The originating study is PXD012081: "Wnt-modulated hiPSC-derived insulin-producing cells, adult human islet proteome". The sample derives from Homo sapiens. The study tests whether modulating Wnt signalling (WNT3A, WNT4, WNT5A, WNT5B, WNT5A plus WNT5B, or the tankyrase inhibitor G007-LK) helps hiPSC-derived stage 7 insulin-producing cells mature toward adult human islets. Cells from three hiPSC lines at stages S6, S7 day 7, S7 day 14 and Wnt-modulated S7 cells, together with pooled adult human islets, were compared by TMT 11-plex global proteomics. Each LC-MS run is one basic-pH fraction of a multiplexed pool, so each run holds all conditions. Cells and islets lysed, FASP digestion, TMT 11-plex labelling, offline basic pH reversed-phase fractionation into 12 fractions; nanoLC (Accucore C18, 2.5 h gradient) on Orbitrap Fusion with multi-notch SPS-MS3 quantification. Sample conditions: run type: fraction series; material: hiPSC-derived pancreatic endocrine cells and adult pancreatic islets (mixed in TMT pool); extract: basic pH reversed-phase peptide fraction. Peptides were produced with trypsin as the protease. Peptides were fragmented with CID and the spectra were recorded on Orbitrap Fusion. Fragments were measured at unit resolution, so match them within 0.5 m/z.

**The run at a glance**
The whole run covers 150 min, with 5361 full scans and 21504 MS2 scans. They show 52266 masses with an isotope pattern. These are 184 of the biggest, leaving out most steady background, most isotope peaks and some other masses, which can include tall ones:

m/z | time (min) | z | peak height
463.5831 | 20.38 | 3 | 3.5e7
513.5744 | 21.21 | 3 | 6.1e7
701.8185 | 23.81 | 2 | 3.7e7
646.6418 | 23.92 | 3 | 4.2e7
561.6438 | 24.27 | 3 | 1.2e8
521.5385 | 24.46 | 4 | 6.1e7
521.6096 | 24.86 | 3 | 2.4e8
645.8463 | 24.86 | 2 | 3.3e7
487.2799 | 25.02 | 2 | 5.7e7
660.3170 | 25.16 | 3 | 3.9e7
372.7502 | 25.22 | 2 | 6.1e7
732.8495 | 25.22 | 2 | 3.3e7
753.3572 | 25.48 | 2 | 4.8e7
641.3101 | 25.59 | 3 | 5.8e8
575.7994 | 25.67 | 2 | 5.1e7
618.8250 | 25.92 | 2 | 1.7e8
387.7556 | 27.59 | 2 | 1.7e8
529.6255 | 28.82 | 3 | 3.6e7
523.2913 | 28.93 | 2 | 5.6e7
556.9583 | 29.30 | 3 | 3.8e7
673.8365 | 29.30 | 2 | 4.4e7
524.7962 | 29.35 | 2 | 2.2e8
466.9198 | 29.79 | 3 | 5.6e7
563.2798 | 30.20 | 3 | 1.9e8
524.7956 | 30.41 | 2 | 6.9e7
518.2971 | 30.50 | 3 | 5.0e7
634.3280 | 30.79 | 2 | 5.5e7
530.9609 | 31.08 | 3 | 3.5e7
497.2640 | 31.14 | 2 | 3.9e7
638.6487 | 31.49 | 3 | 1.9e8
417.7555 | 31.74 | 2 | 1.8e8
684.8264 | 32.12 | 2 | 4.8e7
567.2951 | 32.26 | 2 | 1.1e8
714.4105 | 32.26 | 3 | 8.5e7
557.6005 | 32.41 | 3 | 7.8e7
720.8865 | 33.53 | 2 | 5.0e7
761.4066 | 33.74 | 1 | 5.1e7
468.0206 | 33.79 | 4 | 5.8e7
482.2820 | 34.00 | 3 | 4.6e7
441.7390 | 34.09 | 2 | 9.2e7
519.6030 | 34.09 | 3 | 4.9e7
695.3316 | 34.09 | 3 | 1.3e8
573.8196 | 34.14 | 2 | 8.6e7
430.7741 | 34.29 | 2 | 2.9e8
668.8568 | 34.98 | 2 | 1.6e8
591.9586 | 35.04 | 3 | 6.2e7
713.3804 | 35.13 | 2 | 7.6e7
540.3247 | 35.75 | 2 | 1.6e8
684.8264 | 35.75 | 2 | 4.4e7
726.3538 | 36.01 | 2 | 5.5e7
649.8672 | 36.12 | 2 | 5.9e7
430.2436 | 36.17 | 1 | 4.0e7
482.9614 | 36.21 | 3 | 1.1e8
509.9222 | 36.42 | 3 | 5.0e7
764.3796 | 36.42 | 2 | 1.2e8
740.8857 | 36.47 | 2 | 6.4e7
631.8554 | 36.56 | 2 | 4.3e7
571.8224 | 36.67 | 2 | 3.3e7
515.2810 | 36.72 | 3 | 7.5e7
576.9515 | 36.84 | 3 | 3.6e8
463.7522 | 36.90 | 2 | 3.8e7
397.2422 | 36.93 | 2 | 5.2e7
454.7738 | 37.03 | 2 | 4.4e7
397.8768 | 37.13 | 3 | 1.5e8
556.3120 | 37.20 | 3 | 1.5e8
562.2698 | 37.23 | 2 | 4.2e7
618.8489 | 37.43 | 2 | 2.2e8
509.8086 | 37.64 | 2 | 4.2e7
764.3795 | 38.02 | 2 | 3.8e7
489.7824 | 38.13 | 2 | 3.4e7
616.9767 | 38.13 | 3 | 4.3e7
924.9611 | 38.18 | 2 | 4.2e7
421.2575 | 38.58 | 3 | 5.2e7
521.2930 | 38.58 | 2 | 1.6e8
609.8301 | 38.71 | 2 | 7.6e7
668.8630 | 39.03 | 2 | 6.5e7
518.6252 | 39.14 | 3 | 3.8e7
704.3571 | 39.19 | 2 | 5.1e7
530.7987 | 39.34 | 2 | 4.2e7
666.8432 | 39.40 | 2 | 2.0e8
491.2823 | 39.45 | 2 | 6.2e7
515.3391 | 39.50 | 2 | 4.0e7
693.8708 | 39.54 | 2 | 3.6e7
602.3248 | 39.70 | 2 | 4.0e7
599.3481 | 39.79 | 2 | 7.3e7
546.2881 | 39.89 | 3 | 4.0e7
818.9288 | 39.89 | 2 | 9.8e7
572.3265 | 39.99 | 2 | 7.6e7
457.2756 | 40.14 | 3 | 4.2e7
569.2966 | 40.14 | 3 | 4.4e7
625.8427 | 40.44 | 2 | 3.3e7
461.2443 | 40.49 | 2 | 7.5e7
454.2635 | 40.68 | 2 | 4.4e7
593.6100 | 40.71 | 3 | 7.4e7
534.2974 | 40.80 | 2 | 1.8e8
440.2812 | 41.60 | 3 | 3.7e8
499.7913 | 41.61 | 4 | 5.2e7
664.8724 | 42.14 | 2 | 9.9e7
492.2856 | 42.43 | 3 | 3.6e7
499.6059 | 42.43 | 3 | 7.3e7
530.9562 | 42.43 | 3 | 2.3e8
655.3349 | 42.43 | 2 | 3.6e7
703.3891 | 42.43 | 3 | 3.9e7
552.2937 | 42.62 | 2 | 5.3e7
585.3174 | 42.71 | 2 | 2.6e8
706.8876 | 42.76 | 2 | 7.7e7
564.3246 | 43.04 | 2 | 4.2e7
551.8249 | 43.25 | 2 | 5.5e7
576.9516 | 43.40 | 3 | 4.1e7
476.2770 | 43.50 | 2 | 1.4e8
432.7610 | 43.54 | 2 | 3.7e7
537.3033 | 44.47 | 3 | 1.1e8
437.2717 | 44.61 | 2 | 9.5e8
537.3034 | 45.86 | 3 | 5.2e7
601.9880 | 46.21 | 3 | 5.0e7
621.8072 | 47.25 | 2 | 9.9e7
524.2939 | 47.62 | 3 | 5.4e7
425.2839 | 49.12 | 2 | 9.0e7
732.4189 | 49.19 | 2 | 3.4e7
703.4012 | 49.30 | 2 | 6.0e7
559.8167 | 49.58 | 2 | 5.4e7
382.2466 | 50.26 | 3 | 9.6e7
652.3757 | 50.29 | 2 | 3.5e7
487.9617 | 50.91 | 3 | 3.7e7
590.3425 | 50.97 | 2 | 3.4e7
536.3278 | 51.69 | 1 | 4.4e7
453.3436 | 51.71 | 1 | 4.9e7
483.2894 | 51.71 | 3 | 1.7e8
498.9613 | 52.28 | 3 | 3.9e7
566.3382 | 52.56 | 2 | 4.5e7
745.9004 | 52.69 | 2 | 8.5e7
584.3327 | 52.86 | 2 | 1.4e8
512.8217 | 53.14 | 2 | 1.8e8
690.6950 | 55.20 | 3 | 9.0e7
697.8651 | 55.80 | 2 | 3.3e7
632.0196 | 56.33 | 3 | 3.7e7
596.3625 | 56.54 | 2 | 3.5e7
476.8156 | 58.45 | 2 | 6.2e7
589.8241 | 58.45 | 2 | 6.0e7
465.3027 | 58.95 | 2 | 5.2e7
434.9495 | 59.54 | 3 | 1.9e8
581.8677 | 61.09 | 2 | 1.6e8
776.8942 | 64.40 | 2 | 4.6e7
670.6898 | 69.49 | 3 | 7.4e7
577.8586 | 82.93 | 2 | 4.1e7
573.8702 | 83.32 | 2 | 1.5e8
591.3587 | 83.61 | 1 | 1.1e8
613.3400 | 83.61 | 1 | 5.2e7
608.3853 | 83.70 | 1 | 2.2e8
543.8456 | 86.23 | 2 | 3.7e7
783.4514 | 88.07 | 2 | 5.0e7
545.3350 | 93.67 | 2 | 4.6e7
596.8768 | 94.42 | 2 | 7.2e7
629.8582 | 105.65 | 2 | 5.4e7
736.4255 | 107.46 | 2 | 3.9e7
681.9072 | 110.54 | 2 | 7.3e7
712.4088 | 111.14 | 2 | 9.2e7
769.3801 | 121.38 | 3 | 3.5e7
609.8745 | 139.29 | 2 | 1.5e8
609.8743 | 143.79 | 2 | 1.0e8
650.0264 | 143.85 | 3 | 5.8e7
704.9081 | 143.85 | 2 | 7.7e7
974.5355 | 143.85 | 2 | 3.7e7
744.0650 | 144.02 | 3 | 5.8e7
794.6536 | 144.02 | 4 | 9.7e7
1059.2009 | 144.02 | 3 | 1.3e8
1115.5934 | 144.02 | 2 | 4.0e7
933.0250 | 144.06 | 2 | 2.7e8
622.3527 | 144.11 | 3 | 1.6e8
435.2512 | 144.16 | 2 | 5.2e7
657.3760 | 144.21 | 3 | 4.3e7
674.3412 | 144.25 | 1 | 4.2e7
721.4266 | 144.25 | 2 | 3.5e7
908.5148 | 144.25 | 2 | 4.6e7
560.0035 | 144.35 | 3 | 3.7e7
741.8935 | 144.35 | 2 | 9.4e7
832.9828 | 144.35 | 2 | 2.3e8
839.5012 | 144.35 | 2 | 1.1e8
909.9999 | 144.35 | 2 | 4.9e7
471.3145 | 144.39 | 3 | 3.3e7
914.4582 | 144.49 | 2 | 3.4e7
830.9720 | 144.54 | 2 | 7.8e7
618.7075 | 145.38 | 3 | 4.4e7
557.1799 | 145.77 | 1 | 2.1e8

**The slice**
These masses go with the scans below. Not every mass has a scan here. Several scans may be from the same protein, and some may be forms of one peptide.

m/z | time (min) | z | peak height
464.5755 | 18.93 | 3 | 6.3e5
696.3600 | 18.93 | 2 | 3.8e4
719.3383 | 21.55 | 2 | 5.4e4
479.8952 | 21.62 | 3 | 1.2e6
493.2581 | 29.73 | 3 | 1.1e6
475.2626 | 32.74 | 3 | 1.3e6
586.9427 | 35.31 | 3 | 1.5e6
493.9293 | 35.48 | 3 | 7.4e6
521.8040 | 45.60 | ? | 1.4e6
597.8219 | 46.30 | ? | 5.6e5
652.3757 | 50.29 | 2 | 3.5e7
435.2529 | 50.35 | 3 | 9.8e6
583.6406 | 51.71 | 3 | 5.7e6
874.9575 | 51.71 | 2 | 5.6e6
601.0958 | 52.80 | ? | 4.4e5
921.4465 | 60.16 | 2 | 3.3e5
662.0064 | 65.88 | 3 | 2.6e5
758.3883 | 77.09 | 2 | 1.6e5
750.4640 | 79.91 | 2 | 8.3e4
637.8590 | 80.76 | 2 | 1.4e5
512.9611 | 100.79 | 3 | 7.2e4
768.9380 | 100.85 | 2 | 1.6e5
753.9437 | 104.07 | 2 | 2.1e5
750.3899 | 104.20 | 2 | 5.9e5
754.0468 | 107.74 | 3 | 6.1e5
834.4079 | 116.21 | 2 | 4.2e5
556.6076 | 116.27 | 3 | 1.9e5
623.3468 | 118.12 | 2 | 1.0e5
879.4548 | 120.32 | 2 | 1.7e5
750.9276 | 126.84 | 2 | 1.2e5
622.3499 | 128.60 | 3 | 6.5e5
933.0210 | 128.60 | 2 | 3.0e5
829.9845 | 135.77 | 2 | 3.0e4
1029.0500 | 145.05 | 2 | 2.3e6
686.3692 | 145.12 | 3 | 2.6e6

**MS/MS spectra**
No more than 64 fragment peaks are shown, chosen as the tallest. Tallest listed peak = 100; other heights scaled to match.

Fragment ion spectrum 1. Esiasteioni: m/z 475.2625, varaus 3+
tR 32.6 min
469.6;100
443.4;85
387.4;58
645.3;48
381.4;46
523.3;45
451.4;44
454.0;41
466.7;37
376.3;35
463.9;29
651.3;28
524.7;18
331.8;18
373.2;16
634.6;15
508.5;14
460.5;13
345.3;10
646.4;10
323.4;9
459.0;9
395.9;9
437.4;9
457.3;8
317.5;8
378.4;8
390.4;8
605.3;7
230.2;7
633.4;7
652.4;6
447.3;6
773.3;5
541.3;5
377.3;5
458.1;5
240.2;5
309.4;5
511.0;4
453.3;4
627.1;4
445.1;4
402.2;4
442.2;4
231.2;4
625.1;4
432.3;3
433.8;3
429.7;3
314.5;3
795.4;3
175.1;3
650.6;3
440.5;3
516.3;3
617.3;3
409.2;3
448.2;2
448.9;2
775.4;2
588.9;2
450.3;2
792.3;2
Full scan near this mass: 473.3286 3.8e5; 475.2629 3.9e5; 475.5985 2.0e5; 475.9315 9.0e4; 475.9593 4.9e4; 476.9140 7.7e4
ID: [+229.1629]-YDHQQFK[+229.1629] [0.99]
Source protein: DNA methyltransferase 1-associated protein 1 (DMAP1, Q9NPF5)
Peak assignments:
376.3,y1
523.3,y2
651.3,y3
390.4,y4^2
459.0,y5^2
508.5,b2
645.3,b3
323.4,b3^2
773.3,b4
387.4,b4^2
451.4,b5^2
524.7,b6^2
633.4,y3-18
469.6,precursor-18^3
377.3,y1 M+1
646.4,b3 M+1
652.4,y3 M+1

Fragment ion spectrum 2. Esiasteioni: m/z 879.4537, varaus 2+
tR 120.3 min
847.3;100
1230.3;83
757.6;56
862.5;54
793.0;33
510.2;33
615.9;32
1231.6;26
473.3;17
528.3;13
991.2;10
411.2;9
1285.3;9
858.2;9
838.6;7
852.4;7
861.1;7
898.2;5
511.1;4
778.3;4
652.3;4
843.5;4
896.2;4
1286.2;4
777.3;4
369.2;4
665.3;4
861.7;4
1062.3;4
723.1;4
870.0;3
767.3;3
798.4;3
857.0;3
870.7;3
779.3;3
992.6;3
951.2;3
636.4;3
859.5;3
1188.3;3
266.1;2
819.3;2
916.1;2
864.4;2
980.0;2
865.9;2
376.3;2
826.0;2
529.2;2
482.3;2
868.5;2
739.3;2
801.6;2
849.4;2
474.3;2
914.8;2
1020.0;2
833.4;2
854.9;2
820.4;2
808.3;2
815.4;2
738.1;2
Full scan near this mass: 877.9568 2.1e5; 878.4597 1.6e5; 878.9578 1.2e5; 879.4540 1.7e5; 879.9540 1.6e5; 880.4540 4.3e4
ID: [+42.0106]-MAPSVPAAEPEYPK[+229.1629] [0.99]
Source protein: Adenylate kinase 2, mitochondrial (AK2, P54819)
Peak assignments:
376.3,y1
473.3,y2
636.4,y3
862.5,y5
991.2,y6
1062.3,y7
1230.3,y9
615.9,y9^2
665.3,y10^2
757.6,y12^2
793.0,y13^2
528.3,b5
767.3,b8
896.2,b9
1285.3,b12
411.2,b4-18
510.2,b5-18
474.3,y2 M+1
511.1,b5-18 M+1
529.2,b5 M+1
1286.2,b12 M+1

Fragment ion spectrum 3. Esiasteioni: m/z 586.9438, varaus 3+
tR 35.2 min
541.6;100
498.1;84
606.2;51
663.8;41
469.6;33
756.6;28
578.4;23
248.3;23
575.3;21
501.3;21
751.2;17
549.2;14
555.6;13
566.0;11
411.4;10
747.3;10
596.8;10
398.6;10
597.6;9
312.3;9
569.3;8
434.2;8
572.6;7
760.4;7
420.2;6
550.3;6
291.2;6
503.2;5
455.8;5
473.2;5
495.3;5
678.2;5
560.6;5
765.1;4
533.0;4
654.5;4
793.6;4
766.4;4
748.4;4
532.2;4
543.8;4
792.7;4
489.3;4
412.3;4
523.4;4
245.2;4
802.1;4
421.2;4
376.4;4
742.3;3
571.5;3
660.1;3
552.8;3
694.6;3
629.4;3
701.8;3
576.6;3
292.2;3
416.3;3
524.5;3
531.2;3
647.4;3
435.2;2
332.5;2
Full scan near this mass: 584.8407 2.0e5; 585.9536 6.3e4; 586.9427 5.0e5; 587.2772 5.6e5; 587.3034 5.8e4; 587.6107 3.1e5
ID: no reliable match

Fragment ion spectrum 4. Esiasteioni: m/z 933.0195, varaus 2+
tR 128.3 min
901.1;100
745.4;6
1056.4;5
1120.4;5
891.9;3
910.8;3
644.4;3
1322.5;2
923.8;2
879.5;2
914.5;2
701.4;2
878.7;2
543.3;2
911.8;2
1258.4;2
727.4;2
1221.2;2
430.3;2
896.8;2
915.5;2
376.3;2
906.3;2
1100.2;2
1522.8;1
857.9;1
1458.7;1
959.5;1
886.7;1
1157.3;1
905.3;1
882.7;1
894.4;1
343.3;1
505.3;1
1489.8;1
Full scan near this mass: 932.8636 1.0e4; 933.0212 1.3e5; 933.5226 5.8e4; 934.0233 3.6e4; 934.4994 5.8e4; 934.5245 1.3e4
ID: [+229.1629]-LSITTPEEM[+15.9949]IEK[+229.1629] [0.95]
Source protein: Coxsackievirus and adenovirus receptor (CXADR, P78310)
Peak assignments:
376.3,y1
505.3,y2
894.4,y5
1120.4,y7
1322.5,y9
543.3,b3
644.4,b4
745.4,b5
1489.8,b11
727.4,b5-18

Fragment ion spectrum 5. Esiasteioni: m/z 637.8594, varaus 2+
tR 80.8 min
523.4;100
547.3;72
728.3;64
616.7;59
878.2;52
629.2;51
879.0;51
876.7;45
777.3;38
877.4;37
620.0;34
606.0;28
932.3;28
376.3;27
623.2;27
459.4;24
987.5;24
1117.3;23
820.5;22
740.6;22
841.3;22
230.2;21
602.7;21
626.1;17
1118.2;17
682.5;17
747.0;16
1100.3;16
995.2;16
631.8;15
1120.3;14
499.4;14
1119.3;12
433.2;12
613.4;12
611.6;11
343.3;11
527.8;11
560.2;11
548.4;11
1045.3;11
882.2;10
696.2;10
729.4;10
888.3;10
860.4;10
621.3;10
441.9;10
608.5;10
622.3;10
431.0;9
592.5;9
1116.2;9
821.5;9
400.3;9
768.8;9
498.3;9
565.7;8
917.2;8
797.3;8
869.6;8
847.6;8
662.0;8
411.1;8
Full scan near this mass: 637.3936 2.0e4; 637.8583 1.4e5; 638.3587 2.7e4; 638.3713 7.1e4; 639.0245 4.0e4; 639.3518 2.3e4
ID: [+229.1629]-LGVNDC[+57.0215]VLR [0.99]
Source protein: Disks large homolog 3 (DLG3, Q92796)
Peak assignments:
547.3,y4
932.3,y8
343.3,b1
400.3,b2
499.4,b3
613.4,b4
728.3,b5
888.3,b6
987.5,b7
629.2,precursor-18^2
548.4,y4 M+1
729.4,b5 M+1

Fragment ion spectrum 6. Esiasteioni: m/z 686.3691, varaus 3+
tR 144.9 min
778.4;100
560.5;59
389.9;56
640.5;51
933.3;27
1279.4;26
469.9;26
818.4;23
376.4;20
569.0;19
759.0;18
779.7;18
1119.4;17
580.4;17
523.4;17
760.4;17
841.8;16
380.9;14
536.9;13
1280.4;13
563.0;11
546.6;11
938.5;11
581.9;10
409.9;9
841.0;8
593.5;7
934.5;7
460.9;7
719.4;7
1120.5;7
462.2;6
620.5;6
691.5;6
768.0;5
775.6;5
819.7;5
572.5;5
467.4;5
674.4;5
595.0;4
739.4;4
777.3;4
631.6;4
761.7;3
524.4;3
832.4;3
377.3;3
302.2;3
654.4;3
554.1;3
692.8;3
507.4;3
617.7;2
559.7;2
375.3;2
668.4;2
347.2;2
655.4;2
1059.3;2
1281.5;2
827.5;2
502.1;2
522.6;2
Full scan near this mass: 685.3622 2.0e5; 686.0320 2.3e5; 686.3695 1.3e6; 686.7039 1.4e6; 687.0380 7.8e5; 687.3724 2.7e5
ID: [+229.1629]-TIQFVDWC[+57.0215]PTGFK[+229.1629] [0.99]
Source protein: Tubulin alpha-1A chain (TUBA1A, Q71U36) (or a close relative)
Peak assignments:
376.4,y1
523.4,y2
580.4,y3
778.4,y5
389.9,y5^2
938.5,y6
469.9,y6^2
563.0,y7^2
620.5,y8^2
572.5,b3
719.4,b4
818.4,b5
409.9,b5^2
933.3,b6
467.4,b6^2
1119.4,b7
560.5,b7^2
1279.4,b8
640.5,b8^2
739.4,b10^2
768.0,b11^2
841.8,b12^2
760.4,y5-18
759.0,b11-18^2
832.4,b12-18^2
377.3,y1 M+1
524.4,y2 M+1
934.5,b6 M+1
1120.5,b7 M+1
1280.4,b8 M+1

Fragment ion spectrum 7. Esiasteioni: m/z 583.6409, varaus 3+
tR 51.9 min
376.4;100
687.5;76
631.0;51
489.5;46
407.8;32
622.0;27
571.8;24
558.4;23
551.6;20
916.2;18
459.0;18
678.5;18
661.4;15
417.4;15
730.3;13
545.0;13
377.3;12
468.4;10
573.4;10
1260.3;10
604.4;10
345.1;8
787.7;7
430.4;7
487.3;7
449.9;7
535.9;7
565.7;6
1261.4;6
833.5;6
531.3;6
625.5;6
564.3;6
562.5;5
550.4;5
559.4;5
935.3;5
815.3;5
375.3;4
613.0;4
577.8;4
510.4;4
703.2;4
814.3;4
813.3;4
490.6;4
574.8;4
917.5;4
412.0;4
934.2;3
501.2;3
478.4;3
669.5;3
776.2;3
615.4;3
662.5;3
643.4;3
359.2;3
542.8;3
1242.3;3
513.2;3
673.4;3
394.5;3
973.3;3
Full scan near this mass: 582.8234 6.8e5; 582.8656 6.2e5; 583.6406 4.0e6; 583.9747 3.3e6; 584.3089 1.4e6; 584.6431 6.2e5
ID: [+229.1629]-SIQGDGEGDGDLK[+229.1629] [0.99]
Source protein: Beta-soluble NSF attachment protein (NAPB, Q9H115)
Peak assignments:
376.4,y1
489.5,y2
604.4,y3
661.4,y4
833.5,y6
417.4,y6^2
510.4,y8^2
430.4,b2
558.4,b3
615.4,b4
730.3,b5
459.0,b7^2
487.3,b8^2
545.0,b9^2
573.4,b10^2
631.0,b11^2
687.5,b12^2
643.4,y4-18
622.0,b11-18^2
678.5,b12-18^2
377.3,y1 M+1
490.6,y2 M+1
559.4,b3 M+1
662.5,y4 M+1

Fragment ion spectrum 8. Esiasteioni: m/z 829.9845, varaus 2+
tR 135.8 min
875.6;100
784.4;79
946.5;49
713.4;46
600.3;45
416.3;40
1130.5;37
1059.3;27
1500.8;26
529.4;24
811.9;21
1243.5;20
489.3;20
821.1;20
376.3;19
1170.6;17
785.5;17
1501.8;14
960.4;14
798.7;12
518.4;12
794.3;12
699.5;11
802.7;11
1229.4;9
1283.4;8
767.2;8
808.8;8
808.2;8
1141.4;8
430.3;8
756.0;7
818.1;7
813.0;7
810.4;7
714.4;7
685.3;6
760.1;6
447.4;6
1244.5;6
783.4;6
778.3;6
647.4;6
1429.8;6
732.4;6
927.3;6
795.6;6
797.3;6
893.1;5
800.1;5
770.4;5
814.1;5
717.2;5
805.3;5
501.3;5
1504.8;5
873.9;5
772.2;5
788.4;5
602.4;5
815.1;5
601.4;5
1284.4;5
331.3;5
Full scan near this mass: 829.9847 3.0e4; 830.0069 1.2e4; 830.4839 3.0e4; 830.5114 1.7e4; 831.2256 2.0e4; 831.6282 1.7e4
ID: [+229.1629]-ADIALAPMEAAK[+229.1629] [0.99]
Source protein: Solute carrier family 25 member 3 (SLC25A3, Q00325)
Peak assignments:
376.3,y1
447.4,y2
518.4,y3
647.4,y4
778.3,y5
875.6,y6
946.5,y7
1059.3,y8
1130.5,y9
1243.5,y10
416.3,b2
529.4,b3
600.3,b4
713.4,b5
784.4,b6
430.3,y2-17
685.3,a5
821.1,precursor-18^2
601.4,b4 M+1
714.4,b5 M+1
785.5,b6 M+1
1244.5,y10 M+1

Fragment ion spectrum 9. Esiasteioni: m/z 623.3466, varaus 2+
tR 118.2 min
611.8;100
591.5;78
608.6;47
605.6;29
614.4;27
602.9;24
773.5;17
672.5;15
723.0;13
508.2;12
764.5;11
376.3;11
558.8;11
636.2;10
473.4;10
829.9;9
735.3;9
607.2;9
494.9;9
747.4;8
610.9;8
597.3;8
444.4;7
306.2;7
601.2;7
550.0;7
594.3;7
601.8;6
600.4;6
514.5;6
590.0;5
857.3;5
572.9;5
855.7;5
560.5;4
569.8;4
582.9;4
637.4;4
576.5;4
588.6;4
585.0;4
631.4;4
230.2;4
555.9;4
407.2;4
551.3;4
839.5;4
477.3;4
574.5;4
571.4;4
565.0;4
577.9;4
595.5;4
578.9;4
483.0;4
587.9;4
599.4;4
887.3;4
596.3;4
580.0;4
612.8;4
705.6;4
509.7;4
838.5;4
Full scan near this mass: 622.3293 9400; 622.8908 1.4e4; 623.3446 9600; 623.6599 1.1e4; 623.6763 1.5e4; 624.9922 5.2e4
ID: not identified

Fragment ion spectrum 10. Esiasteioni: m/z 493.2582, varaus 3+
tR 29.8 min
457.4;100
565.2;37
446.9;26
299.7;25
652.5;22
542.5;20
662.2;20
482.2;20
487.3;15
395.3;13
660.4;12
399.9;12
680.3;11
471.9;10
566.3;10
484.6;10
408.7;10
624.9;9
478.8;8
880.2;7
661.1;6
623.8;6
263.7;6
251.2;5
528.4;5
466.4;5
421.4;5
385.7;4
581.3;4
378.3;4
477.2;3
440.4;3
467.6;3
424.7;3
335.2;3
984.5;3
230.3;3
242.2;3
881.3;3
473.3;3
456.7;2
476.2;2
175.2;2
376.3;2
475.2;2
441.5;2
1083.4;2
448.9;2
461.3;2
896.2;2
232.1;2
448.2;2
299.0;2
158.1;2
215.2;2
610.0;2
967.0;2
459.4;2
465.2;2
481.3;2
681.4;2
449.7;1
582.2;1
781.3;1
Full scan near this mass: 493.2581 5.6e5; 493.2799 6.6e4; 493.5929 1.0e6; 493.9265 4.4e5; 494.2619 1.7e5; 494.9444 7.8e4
ID: [+229.1629]-PRDAEDAVYGR [0.99]
Source protein: Serine/arginine-rich splicing factor 1 (SRSF1, Q07955)
Peak assignments:
175.2,y1
395.3,y3
565.2,y5
680.3,y6
880.2,y8
242.2,b2^2
299.7,b3^2
335.2,b4^2
399.9,b5^2
457.4,b6^2
984.5,b7
1083.4,b8
542.5,b8^2
623.8,b9^2
652.5,b10^2
476.2,y4-18
477.2,y4-17
662.2,y6-18
581.3,b3-17
487.3,precursor-18^3
566.3,y5 M+1
582.2,b3-17 M+1
681.4,y6 M+1
881.3,y8 M+1

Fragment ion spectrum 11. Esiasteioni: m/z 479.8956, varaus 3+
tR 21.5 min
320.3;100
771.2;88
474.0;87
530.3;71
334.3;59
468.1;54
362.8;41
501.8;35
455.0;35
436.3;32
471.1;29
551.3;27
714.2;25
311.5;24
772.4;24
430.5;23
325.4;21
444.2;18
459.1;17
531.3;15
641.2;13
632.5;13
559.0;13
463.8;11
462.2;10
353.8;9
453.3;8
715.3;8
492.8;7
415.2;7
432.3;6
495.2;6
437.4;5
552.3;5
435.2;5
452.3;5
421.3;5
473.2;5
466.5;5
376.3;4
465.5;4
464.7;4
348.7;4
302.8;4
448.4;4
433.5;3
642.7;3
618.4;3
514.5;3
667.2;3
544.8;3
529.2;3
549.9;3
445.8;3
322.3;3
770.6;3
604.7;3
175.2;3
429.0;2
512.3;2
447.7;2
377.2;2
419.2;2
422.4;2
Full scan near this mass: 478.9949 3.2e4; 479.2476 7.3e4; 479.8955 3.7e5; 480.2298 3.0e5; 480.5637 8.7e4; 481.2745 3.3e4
ID: [+229.1629]-ANDHGYDNFR [0.99]
Source protein: Endothelin receptor type B (EDNRB, P24530)
Peak assignments:
175.2,y1
322.3,y2
436.3,y3
551.3,y4
714.2,y5
771.2,y6
455.0,y7^2
415.2,b2
530.3,b3
334.3,b4^2
362.8,b5^2
444.2,b6^2
501.8,b7^2
559.0,b8^2
632.5,b9^2
419.2,y3-17
353.8,b5-18^2
474.0,precursor-18^3
437.4,y3 M+1
531.3,b3 M+1
552.3,y4 M+1
715.3,y5 M+1
772.4,y6 M+1

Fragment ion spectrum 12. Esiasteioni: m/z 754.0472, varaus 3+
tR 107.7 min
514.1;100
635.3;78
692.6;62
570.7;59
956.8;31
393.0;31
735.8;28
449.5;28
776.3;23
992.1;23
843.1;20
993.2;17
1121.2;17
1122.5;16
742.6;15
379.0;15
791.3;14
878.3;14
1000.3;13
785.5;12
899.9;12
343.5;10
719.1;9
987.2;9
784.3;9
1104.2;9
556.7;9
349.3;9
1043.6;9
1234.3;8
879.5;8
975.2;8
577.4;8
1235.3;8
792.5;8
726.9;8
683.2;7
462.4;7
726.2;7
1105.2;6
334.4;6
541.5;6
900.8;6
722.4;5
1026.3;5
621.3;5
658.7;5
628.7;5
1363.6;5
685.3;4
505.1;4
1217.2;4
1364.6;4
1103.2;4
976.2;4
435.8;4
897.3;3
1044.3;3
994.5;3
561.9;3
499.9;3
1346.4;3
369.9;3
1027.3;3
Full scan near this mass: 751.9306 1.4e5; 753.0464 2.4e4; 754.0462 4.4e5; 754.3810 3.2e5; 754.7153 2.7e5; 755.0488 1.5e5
ID: [+229.1629]-SSHSGVLEIENSVDDLSSR [0.99]
Source protein: LINE-1 type transposase domain-containing protein 1 (L1TD1, Q5T7N2)
Peak assignments:
349.3,y3
577.4,y5
692.6,y6
791.3,y7
878.3,y8
1121.2,y10
1234.3,y11
1363.6,y12
685.3,b5
343.5,b5^2
784.3,b6
393.0,b6^2
897.3,b7
449.5,b7^2
1026.3,b8
514.1,b8^2
570.7,b9^2
635.3,b10^2
735.8,b12^2
899.9,b15^2
956.8,b16^2
1000.3,b17^2
1043.6,b18^2
879.5,b7-18
726.2,b12-18^2
776.3,b13-17^2 or b13-18^2
792.5,y7 M+1
1027.3,b8 M+1
1235.3,y11 M+1

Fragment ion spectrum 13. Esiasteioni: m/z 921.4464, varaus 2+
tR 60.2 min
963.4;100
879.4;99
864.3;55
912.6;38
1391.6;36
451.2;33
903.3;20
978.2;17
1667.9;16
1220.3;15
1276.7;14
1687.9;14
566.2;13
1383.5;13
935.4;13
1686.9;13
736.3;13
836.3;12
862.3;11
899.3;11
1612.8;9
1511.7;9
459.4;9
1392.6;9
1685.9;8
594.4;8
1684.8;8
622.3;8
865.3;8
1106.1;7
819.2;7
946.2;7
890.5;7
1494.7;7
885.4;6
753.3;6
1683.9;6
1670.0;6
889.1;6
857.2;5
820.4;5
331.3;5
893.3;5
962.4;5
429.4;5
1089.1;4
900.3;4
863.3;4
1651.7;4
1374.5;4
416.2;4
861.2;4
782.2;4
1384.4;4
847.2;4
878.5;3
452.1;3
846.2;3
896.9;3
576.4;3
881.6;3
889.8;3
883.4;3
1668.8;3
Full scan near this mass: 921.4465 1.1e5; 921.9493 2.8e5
ID: [+229.1629]-TQYNQVPSEDFER [0.99]
Source protein: Coxsackievirus and adenovirus receptor (CXADR, P78310)
Peak assignments:
451.2,y3
566.2,y4
782.2,y6
879.4,y7
978.2,y8
1220.3,y10
1383.5,y11
1511.7,y12
331.3,b1
459.4,b2
622.3,b3
736.3,b4
864.3,b5
963.4,b6
1276.7,b9
1391.6,b10
1667.9,b12
861.2,y7-18
862.3,y7-17
1494.7,y12-17
846.2,b5-18
847.2,b5-17
1374.5,b10-17
594.4,a3
836.3,a5
912.6,precursor-18^2
452.1,y3 M+1
863.3,y7-17 M+1
865.3,b5 M+1
1384.4,y11 M+1
1392.6,b10 M+1
1668.8,b12 M+1

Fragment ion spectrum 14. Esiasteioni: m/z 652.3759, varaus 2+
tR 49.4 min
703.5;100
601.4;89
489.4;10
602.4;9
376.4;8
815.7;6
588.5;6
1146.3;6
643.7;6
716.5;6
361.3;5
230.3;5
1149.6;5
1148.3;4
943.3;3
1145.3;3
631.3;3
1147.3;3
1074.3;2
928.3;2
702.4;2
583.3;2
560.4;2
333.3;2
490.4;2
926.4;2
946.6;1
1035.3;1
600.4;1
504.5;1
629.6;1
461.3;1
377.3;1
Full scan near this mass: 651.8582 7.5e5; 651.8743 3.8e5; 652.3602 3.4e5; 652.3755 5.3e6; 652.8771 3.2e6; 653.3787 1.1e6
ID: [+229.1629]-MQVDPQK[+229.1629] [0.99]
Source protein: Solute carrier family 25 member 3 (SLC25A3, Q00325)
Peak assignments:
376.4,y1
504.5,y2
601.4,y3
716.5,y4
815.7,y5
361.3,b1
489.4,b2
588.5,b3
703.5,b4
333.3,a1
461.3,a2
560.4,a3
377.3,y1 M+1
490.4,b2 M+1
602.4,y3 M+1

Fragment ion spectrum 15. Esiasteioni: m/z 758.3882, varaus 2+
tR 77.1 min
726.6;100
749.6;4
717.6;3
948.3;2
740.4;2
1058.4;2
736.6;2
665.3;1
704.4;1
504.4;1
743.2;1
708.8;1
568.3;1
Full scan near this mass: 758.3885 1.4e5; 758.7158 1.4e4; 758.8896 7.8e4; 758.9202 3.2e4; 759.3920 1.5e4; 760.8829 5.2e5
ID: [+229.1629]-SSTNLSEFVM[+15.9949]R [0.60]
Source protein: FAST kinase domain-containing protein 5, mitochondrial (FASTKD5, Q7L8L6), if the peptide is right
Peak assignments:
568.3,y4
948.3,b7
749.6,precursor-18^2

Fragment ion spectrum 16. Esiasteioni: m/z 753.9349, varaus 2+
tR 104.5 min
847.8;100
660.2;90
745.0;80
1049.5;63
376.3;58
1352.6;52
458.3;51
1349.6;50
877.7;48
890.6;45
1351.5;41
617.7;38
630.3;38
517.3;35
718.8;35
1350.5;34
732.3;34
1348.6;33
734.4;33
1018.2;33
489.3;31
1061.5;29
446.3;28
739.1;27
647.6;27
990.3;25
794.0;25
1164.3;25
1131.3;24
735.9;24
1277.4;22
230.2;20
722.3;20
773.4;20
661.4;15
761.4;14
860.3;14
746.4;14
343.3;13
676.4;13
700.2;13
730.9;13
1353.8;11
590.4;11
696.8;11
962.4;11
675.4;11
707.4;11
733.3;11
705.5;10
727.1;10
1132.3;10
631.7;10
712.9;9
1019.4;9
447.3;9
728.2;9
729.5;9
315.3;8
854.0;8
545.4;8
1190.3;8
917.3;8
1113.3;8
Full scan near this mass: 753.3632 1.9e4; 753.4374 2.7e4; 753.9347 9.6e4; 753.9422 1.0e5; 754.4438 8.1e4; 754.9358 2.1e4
ID: [+229.1629]-SEAIMEQLK[+229.1629] [0.99]
Source protein: Inhibitor of nuclear factor kappa-B kinase-interacting protein (IKBIP, Q70UQ0)
Peak assignments:
376.3,y1
617.7,y3
746.4,y4
877.7,y5
1061.5,y7
446.3,b2
517.3,b3
630.3,b4
761.4,b5
890.6,b6
729.5,y4-17
1113.3,b8-18
489.3,y2 or a3
745.0,precursor-18^2
447.3,b2 M+1

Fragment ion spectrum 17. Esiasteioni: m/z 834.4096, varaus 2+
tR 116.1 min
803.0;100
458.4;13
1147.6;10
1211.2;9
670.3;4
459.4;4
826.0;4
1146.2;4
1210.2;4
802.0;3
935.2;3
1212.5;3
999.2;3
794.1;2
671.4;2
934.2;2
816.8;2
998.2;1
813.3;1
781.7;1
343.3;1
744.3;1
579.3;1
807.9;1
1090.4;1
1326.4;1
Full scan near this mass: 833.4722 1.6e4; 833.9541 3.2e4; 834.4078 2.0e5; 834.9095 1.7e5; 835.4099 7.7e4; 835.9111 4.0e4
ID: [+229.1629]-LDPDM[+15.9949]AFC[+57.0215]ANIR [0.90]
Source protein: Procollagen-lysine,2-oxoglutarate 5-dioxygenase 1 (PLOD1, Q02809)
Peak assignments:
343.3,b1
458.4,b2
670.3,b4
459.4,b2 M+1
671.4,b4 M+1

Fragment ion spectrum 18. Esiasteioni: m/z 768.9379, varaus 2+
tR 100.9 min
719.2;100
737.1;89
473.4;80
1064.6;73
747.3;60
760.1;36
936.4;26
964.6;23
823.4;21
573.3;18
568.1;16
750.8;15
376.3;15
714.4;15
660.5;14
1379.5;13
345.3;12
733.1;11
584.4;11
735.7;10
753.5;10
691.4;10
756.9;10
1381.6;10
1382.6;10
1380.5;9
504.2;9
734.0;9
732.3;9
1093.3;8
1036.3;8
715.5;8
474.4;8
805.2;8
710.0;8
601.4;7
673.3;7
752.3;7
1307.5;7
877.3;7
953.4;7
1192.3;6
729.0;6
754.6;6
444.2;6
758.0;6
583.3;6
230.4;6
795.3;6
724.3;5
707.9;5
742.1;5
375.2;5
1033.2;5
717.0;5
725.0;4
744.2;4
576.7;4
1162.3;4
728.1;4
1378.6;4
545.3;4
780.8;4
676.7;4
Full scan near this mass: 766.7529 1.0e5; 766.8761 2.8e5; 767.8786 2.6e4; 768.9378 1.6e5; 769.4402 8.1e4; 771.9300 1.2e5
ID: [+229.1629]-DVESYLQPK[+229.1629] [0.99]
Source protein: PIN2/TERF1-interacting telomerase inhibitor 1 (PINX1, Q96BK5)
Peak assignments:
376.3,y1
473.4,y2
601.4,y3
714.4,y4
964.6,y6
345.3,b1
444.2,b2
573.3,b3
660.5,b4
823.4,b5
1064.6,b7
583.3,y3-18
584.4,y3-17
545.3,a3
760.1,precursor-18^2
474.4,y2 M+1
715.5,y4 M+1

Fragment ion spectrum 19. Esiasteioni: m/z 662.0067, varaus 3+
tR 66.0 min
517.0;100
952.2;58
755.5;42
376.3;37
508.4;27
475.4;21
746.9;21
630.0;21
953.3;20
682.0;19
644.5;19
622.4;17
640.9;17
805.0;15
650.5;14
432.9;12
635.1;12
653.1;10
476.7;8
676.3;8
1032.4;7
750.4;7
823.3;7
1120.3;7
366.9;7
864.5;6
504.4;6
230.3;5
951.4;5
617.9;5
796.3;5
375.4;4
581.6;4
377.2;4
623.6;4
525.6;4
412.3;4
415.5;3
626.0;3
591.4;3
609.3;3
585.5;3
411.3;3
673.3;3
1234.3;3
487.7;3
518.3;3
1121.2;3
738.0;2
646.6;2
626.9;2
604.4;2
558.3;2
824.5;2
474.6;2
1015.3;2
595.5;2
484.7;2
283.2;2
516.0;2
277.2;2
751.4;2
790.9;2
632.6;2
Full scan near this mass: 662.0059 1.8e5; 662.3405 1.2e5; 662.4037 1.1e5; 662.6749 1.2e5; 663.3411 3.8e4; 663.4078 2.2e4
ID: [+229.1629]-TNAC[+57.0215]FEPANQM[+15.9949]VK[+229.1629] [0.99]
Source protein: Tubulin alpha-1A chain (TUBA1A, Q71U36) (or a close relative)
Peak assignments:
376.3,y1
475.4,y2
622.4,y3
750.4,y4
864.5,y5
432.9,y5^2
517.0,y7^2
676.3,b4
823.3,b5
952.2,b6
617.9,b9^2
682.0,b10^2
755.5,b11^2
805.0,b12^2
604.4,y3-18
377.2,y1 M+1
623.6,y3 M+1
751.4,y4 M+1
824.5,b5 M+1
953.3,b6 M+1

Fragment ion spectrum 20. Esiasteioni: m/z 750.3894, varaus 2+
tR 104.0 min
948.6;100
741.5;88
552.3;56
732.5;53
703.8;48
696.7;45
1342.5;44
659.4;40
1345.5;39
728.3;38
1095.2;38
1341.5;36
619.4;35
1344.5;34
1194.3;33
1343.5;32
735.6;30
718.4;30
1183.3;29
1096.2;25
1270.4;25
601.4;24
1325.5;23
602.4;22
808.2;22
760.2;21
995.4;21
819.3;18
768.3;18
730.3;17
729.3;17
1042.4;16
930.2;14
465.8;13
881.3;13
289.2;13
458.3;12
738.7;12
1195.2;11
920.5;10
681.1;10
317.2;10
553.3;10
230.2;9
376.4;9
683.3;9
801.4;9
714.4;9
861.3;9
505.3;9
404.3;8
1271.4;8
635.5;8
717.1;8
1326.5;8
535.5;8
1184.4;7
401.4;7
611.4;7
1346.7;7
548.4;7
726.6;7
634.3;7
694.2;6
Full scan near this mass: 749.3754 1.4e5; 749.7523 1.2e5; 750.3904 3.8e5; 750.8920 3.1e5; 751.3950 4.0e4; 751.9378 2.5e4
ID: [+229.1629]-SSTNLSEFVMR [0.99]
Source protein: FAST kinase domain-containing protein 5, mitochondrial (FASTKD5, Q7L8L6)
Peak assignments:
552.3,y4
681.1,y5
768.3,y6
881.3,y7
995.4,y8
1183.3,y10
317.2,b1
404.3,b2
505.3,b3
619.4,b4
819.3,b6
948.6,b7
1095.2,b8
1194.3,b9
1325.5,b10
601.4,b4-18
801.4,b6-18
930.2,b7-18
289.2,a1
741.5,precursor-18^2
553.3,y4 M+1
1184.4,y10 M+1
1195.2,b9 M+1
1326.5,b10 M+1

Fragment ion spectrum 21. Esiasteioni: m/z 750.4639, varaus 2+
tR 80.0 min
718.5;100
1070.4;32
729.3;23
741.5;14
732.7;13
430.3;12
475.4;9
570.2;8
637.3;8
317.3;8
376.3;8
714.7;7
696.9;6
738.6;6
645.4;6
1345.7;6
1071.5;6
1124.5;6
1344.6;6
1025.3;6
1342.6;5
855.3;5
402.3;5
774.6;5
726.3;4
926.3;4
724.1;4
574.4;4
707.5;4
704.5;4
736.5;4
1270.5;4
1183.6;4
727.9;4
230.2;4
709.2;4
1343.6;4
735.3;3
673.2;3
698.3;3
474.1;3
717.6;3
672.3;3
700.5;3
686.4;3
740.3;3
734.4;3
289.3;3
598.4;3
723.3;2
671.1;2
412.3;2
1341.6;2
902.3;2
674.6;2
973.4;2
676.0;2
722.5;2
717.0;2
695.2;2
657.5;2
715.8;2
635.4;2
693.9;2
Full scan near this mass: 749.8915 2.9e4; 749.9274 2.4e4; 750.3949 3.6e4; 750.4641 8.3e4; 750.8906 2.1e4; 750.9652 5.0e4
ID: [+229.1629]-SLPAQEAVVK[+229.1629] [0.99]
Source protein: Copper-transporting ATPase 2 (ATP7B, P35670)
Peak assignments:
376.3,y1
475.4,y2
574.4,y3
645.4,y4
774.6,y5
973.4,y7
1070.4,y8
1183.6,y9
317.3,b1
430.3,b2
598.4,b4
726.3,b5
855.3,b6
926.3,b7
1124.5,b9
412.3,b2-18
709.2,b5-17
289.3,a1
402.3,a2
570.2,a4
741.5,precursor-18^2
1071.5,y8 M+1

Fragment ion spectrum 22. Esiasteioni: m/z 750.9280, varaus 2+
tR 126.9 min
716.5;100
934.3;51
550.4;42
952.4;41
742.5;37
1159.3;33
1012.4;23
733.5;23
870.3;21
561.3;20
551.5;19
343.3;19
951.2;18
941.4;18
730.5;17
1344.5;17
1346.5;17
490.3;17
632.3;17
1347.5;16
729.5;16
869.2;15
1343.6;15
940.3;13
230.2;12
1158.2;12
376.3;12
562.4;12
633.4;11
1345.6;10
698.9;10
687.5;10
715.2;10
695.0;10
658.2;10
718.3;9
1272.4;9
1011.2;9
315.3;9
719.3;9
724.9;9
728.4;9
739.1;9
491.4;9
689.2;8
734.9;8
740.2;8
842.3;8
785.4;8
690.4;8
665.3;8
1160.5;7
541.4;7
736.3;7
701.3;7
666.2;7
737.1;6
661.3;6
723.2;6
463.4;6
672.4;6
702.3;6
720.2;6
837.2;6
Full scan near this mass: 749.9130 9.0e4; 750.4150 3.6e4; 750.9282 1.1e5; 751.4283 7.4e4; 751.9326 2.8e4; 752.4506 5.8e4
ID: [+229.1629]-IFAAGFDSSK[+229.1629] [0.99]
Source protein: E3 ubiquitin-protein ligase pellino homolog 2 (PELI2, Q9HAT8)
Peak assignments:
376.3,y1
463.4,y2
550.4,y3
665.3,y4
869.2,y6
940.3,y7
343.3,b1
490.3,b2
561.3,b3
632.3,b4
689.2,b5
672.4,b5-17
315.3,a1
661.3,a5
551.5,y3 M+1

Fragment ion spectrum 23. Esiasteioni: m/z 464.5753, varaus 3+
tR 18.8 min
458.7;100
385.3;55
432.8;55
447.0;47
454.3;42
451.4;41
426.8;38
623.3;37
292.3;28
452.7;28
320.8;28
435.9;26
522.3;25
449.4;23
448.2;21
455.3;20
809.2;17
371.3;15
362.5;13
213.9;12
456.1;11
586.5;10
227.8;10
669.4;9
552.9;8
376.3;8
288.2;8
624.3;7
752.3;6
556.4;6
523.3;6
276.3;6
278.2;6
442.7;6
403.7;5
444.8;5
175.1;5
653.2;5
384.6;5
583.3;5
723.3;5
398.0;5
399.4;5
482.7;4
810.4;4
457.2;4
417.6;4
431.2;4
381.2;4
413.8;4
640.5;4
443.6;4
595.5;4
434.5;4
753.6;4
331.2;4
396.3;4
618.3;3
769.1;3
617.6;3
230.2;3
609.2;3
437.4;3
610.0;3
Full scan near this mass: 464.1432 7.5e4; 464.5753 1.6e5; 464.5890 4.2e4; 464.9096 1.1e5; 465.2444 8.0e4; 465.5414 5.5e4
ID: [+229.1629]-SHEGETAYIR [0.99]
Source protein: Serine/arginine-rich splicing factor 1 (SRSF1, Q07955)
Peak assignments:
175.1,y1
288.2,y2
451.4,y3
522.3,y4
623.3,y5
454.3,b2
227.8,b2^2
583.3,b3
292.3,b3^2
640.5,b4
320.8,b4^2
385.3,b5^2
435.9,b6^2
552.9,b8^2
426.8,b6-18^2
458.7,precursor-18^3
523.3,y4 M+1
624.3,y5 M+1

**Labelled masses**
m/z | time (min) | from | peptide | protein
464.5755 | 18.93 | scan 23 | [+229.1629]-SHEGETAYIR | SRSF1
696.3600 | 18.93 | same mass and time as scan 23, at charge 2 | [+229.1629]-SHEGETAYIR | SRSF1
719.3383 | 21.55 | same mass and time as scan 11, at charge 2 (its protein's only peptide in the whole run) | [+229.1629]-ANDHGYDNFR | EDNRB (rests on one peptide)
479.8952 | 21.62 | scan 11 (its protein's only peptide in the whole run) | [+229.1629]-ANDHGYDNFR | EDNRB (rests on one peptide)
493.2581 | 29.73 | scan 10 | [+229.1629]-PRDAEDAVYGR | SRSF1
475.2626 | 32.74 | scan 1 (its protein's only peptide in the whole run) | [+229.1629]-YDHQQFK[+229.1629] | DMAP1 (rests on one peptide)
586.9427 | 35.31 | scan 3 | unknown | -
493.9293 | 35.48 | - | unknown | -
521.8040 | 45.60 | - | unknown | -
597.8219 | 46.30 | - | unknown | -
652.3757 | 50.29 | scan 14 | [+229.1629]-MQVDPQK[+229.1629] | SLC25A3
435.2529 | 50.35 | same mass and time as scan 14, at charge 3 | [+229.1629]-MQVDPQK[+229.1629] | SLC25A3
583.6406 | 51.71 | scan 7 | [+229.1629]-SIQGDGEGDGDLK[+229.1629] | NAPB
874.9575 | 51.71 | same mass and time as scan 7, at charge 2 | [+229.1629]-SIQGDGEGDGDLK[+229.1629] | NAPB
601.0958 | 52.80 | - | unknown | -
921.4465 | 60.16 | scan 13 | [+229.1629]-TQYNQVPSEDFER | CXADR
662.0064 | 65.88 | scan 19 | [+229.1629]-TNAC[+57.0215]FEPANQM[+15.9949]VK[+229.1629] | TUBA1A (or a close relative)
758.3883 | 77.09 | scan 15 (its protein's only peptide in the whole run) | [+229.1629]-SSTNLSEFVM[+15.9949]R (uncertain) | FASTKD5, if the peptide is right (rests on one peptide)
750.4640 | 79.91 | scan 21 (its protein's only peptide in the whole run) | [+229.1629]-SLPAQEAVVK[+229.1629] | ATP7B (rests on one peptide)
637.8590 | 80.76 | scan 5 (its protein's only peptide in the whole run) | [+229.1629]-LGVNDC[+57.0215]VLR | DLG3 (rests on one peptide)
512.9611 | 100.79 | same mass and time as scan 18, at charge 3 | [+229.1629]-DVESYLQPK[+229.1629] | PINX1
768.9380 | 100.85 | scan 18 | [+229.1629]-DVESYLQPK[+229.1629] | PINX1
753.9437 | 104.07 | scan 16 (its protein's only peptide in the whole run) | [+229.1629]-SEAIMEQLK[+229.1629] | IKBIP (rests on one peptide)
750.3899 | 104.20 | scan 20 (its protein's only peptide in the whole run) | [+229.1629]-SSTNLSEFVMR | FASTKD5 (rests on one peptide)
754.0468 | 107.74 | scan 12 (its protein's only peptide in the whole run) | [+229.1629]-SSHSGVLEIENSVDDLSSR | L1TD1 (rests on one peptide)
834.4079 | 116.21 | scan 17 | [+229.1629]-LDPDM[+15.9949]AFC[+57.0215]ANIR | PLOD1
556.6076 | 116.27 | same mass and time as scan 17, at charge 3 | [+229.1629]-LDPDM[+15.9949]AFC[+57.0215]ANIR | PLOD1
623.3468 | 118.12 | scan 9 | unknown | -
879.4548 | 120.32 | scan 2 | [+42.0106]-MAPSVPAAEPEYPK[+229.1629] | AK2
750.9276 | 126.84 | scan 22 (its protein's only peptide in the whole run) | [+229.1629]-IFAAGFDSSK[+229.1629] | PELI2 (rests on one peptide)
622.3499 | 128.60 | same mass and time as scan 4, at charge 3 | [+229.1629]-LSITTPEEM[+15.9949]IEK[+229.1629] | CXADR
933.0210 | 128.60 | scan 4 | [+229.1629]-LSITTPEEM[+15.9949]IEK[+229.1629] | CXADR
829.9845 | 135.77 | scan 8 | [+229.1629]-ADIALAPMEAAK[+229.1629] | SLC25A3
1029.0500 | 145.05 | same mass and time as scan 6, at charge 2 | [+229.1629]-TIQFVDWC[+57.0215]PTGFK[+229.1629] | TUBA1A (or a close relative)
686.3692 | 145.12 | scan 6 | [+229.1629]-TIQFVDWC[+57.0215]PTGFK[+229.1629] | TUBA1A (or a close relative)

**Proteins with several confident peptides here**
- Scans 4 and 13: 2 peptides of Coxsackievirus and adenovirus receptor (CXADR, P78310). These scans cover residues 20-31 and 316-328 of its 365 residues.
- Scans 6 and 19: 2 peptides of Tubulin alpha-1A chain (TUBA1A, Q71U36). These scans cover residues 292-304 and 340-352 of its 451 residues. Each could also come from a close relative.
- Scans 8 and 14: 2 peptides of Solute carrier family 25 member 3 (SLC25A3, Q00325). These scans cover residues 93-99 and 176-187 of its 362 residues.
- Scans 10 and 23: 2 peptides of Serine/arginine-rich splicing factor 1 (SRSF1, Q07955). These scans cover residues 64-74 and 182-191 of its 248 residues.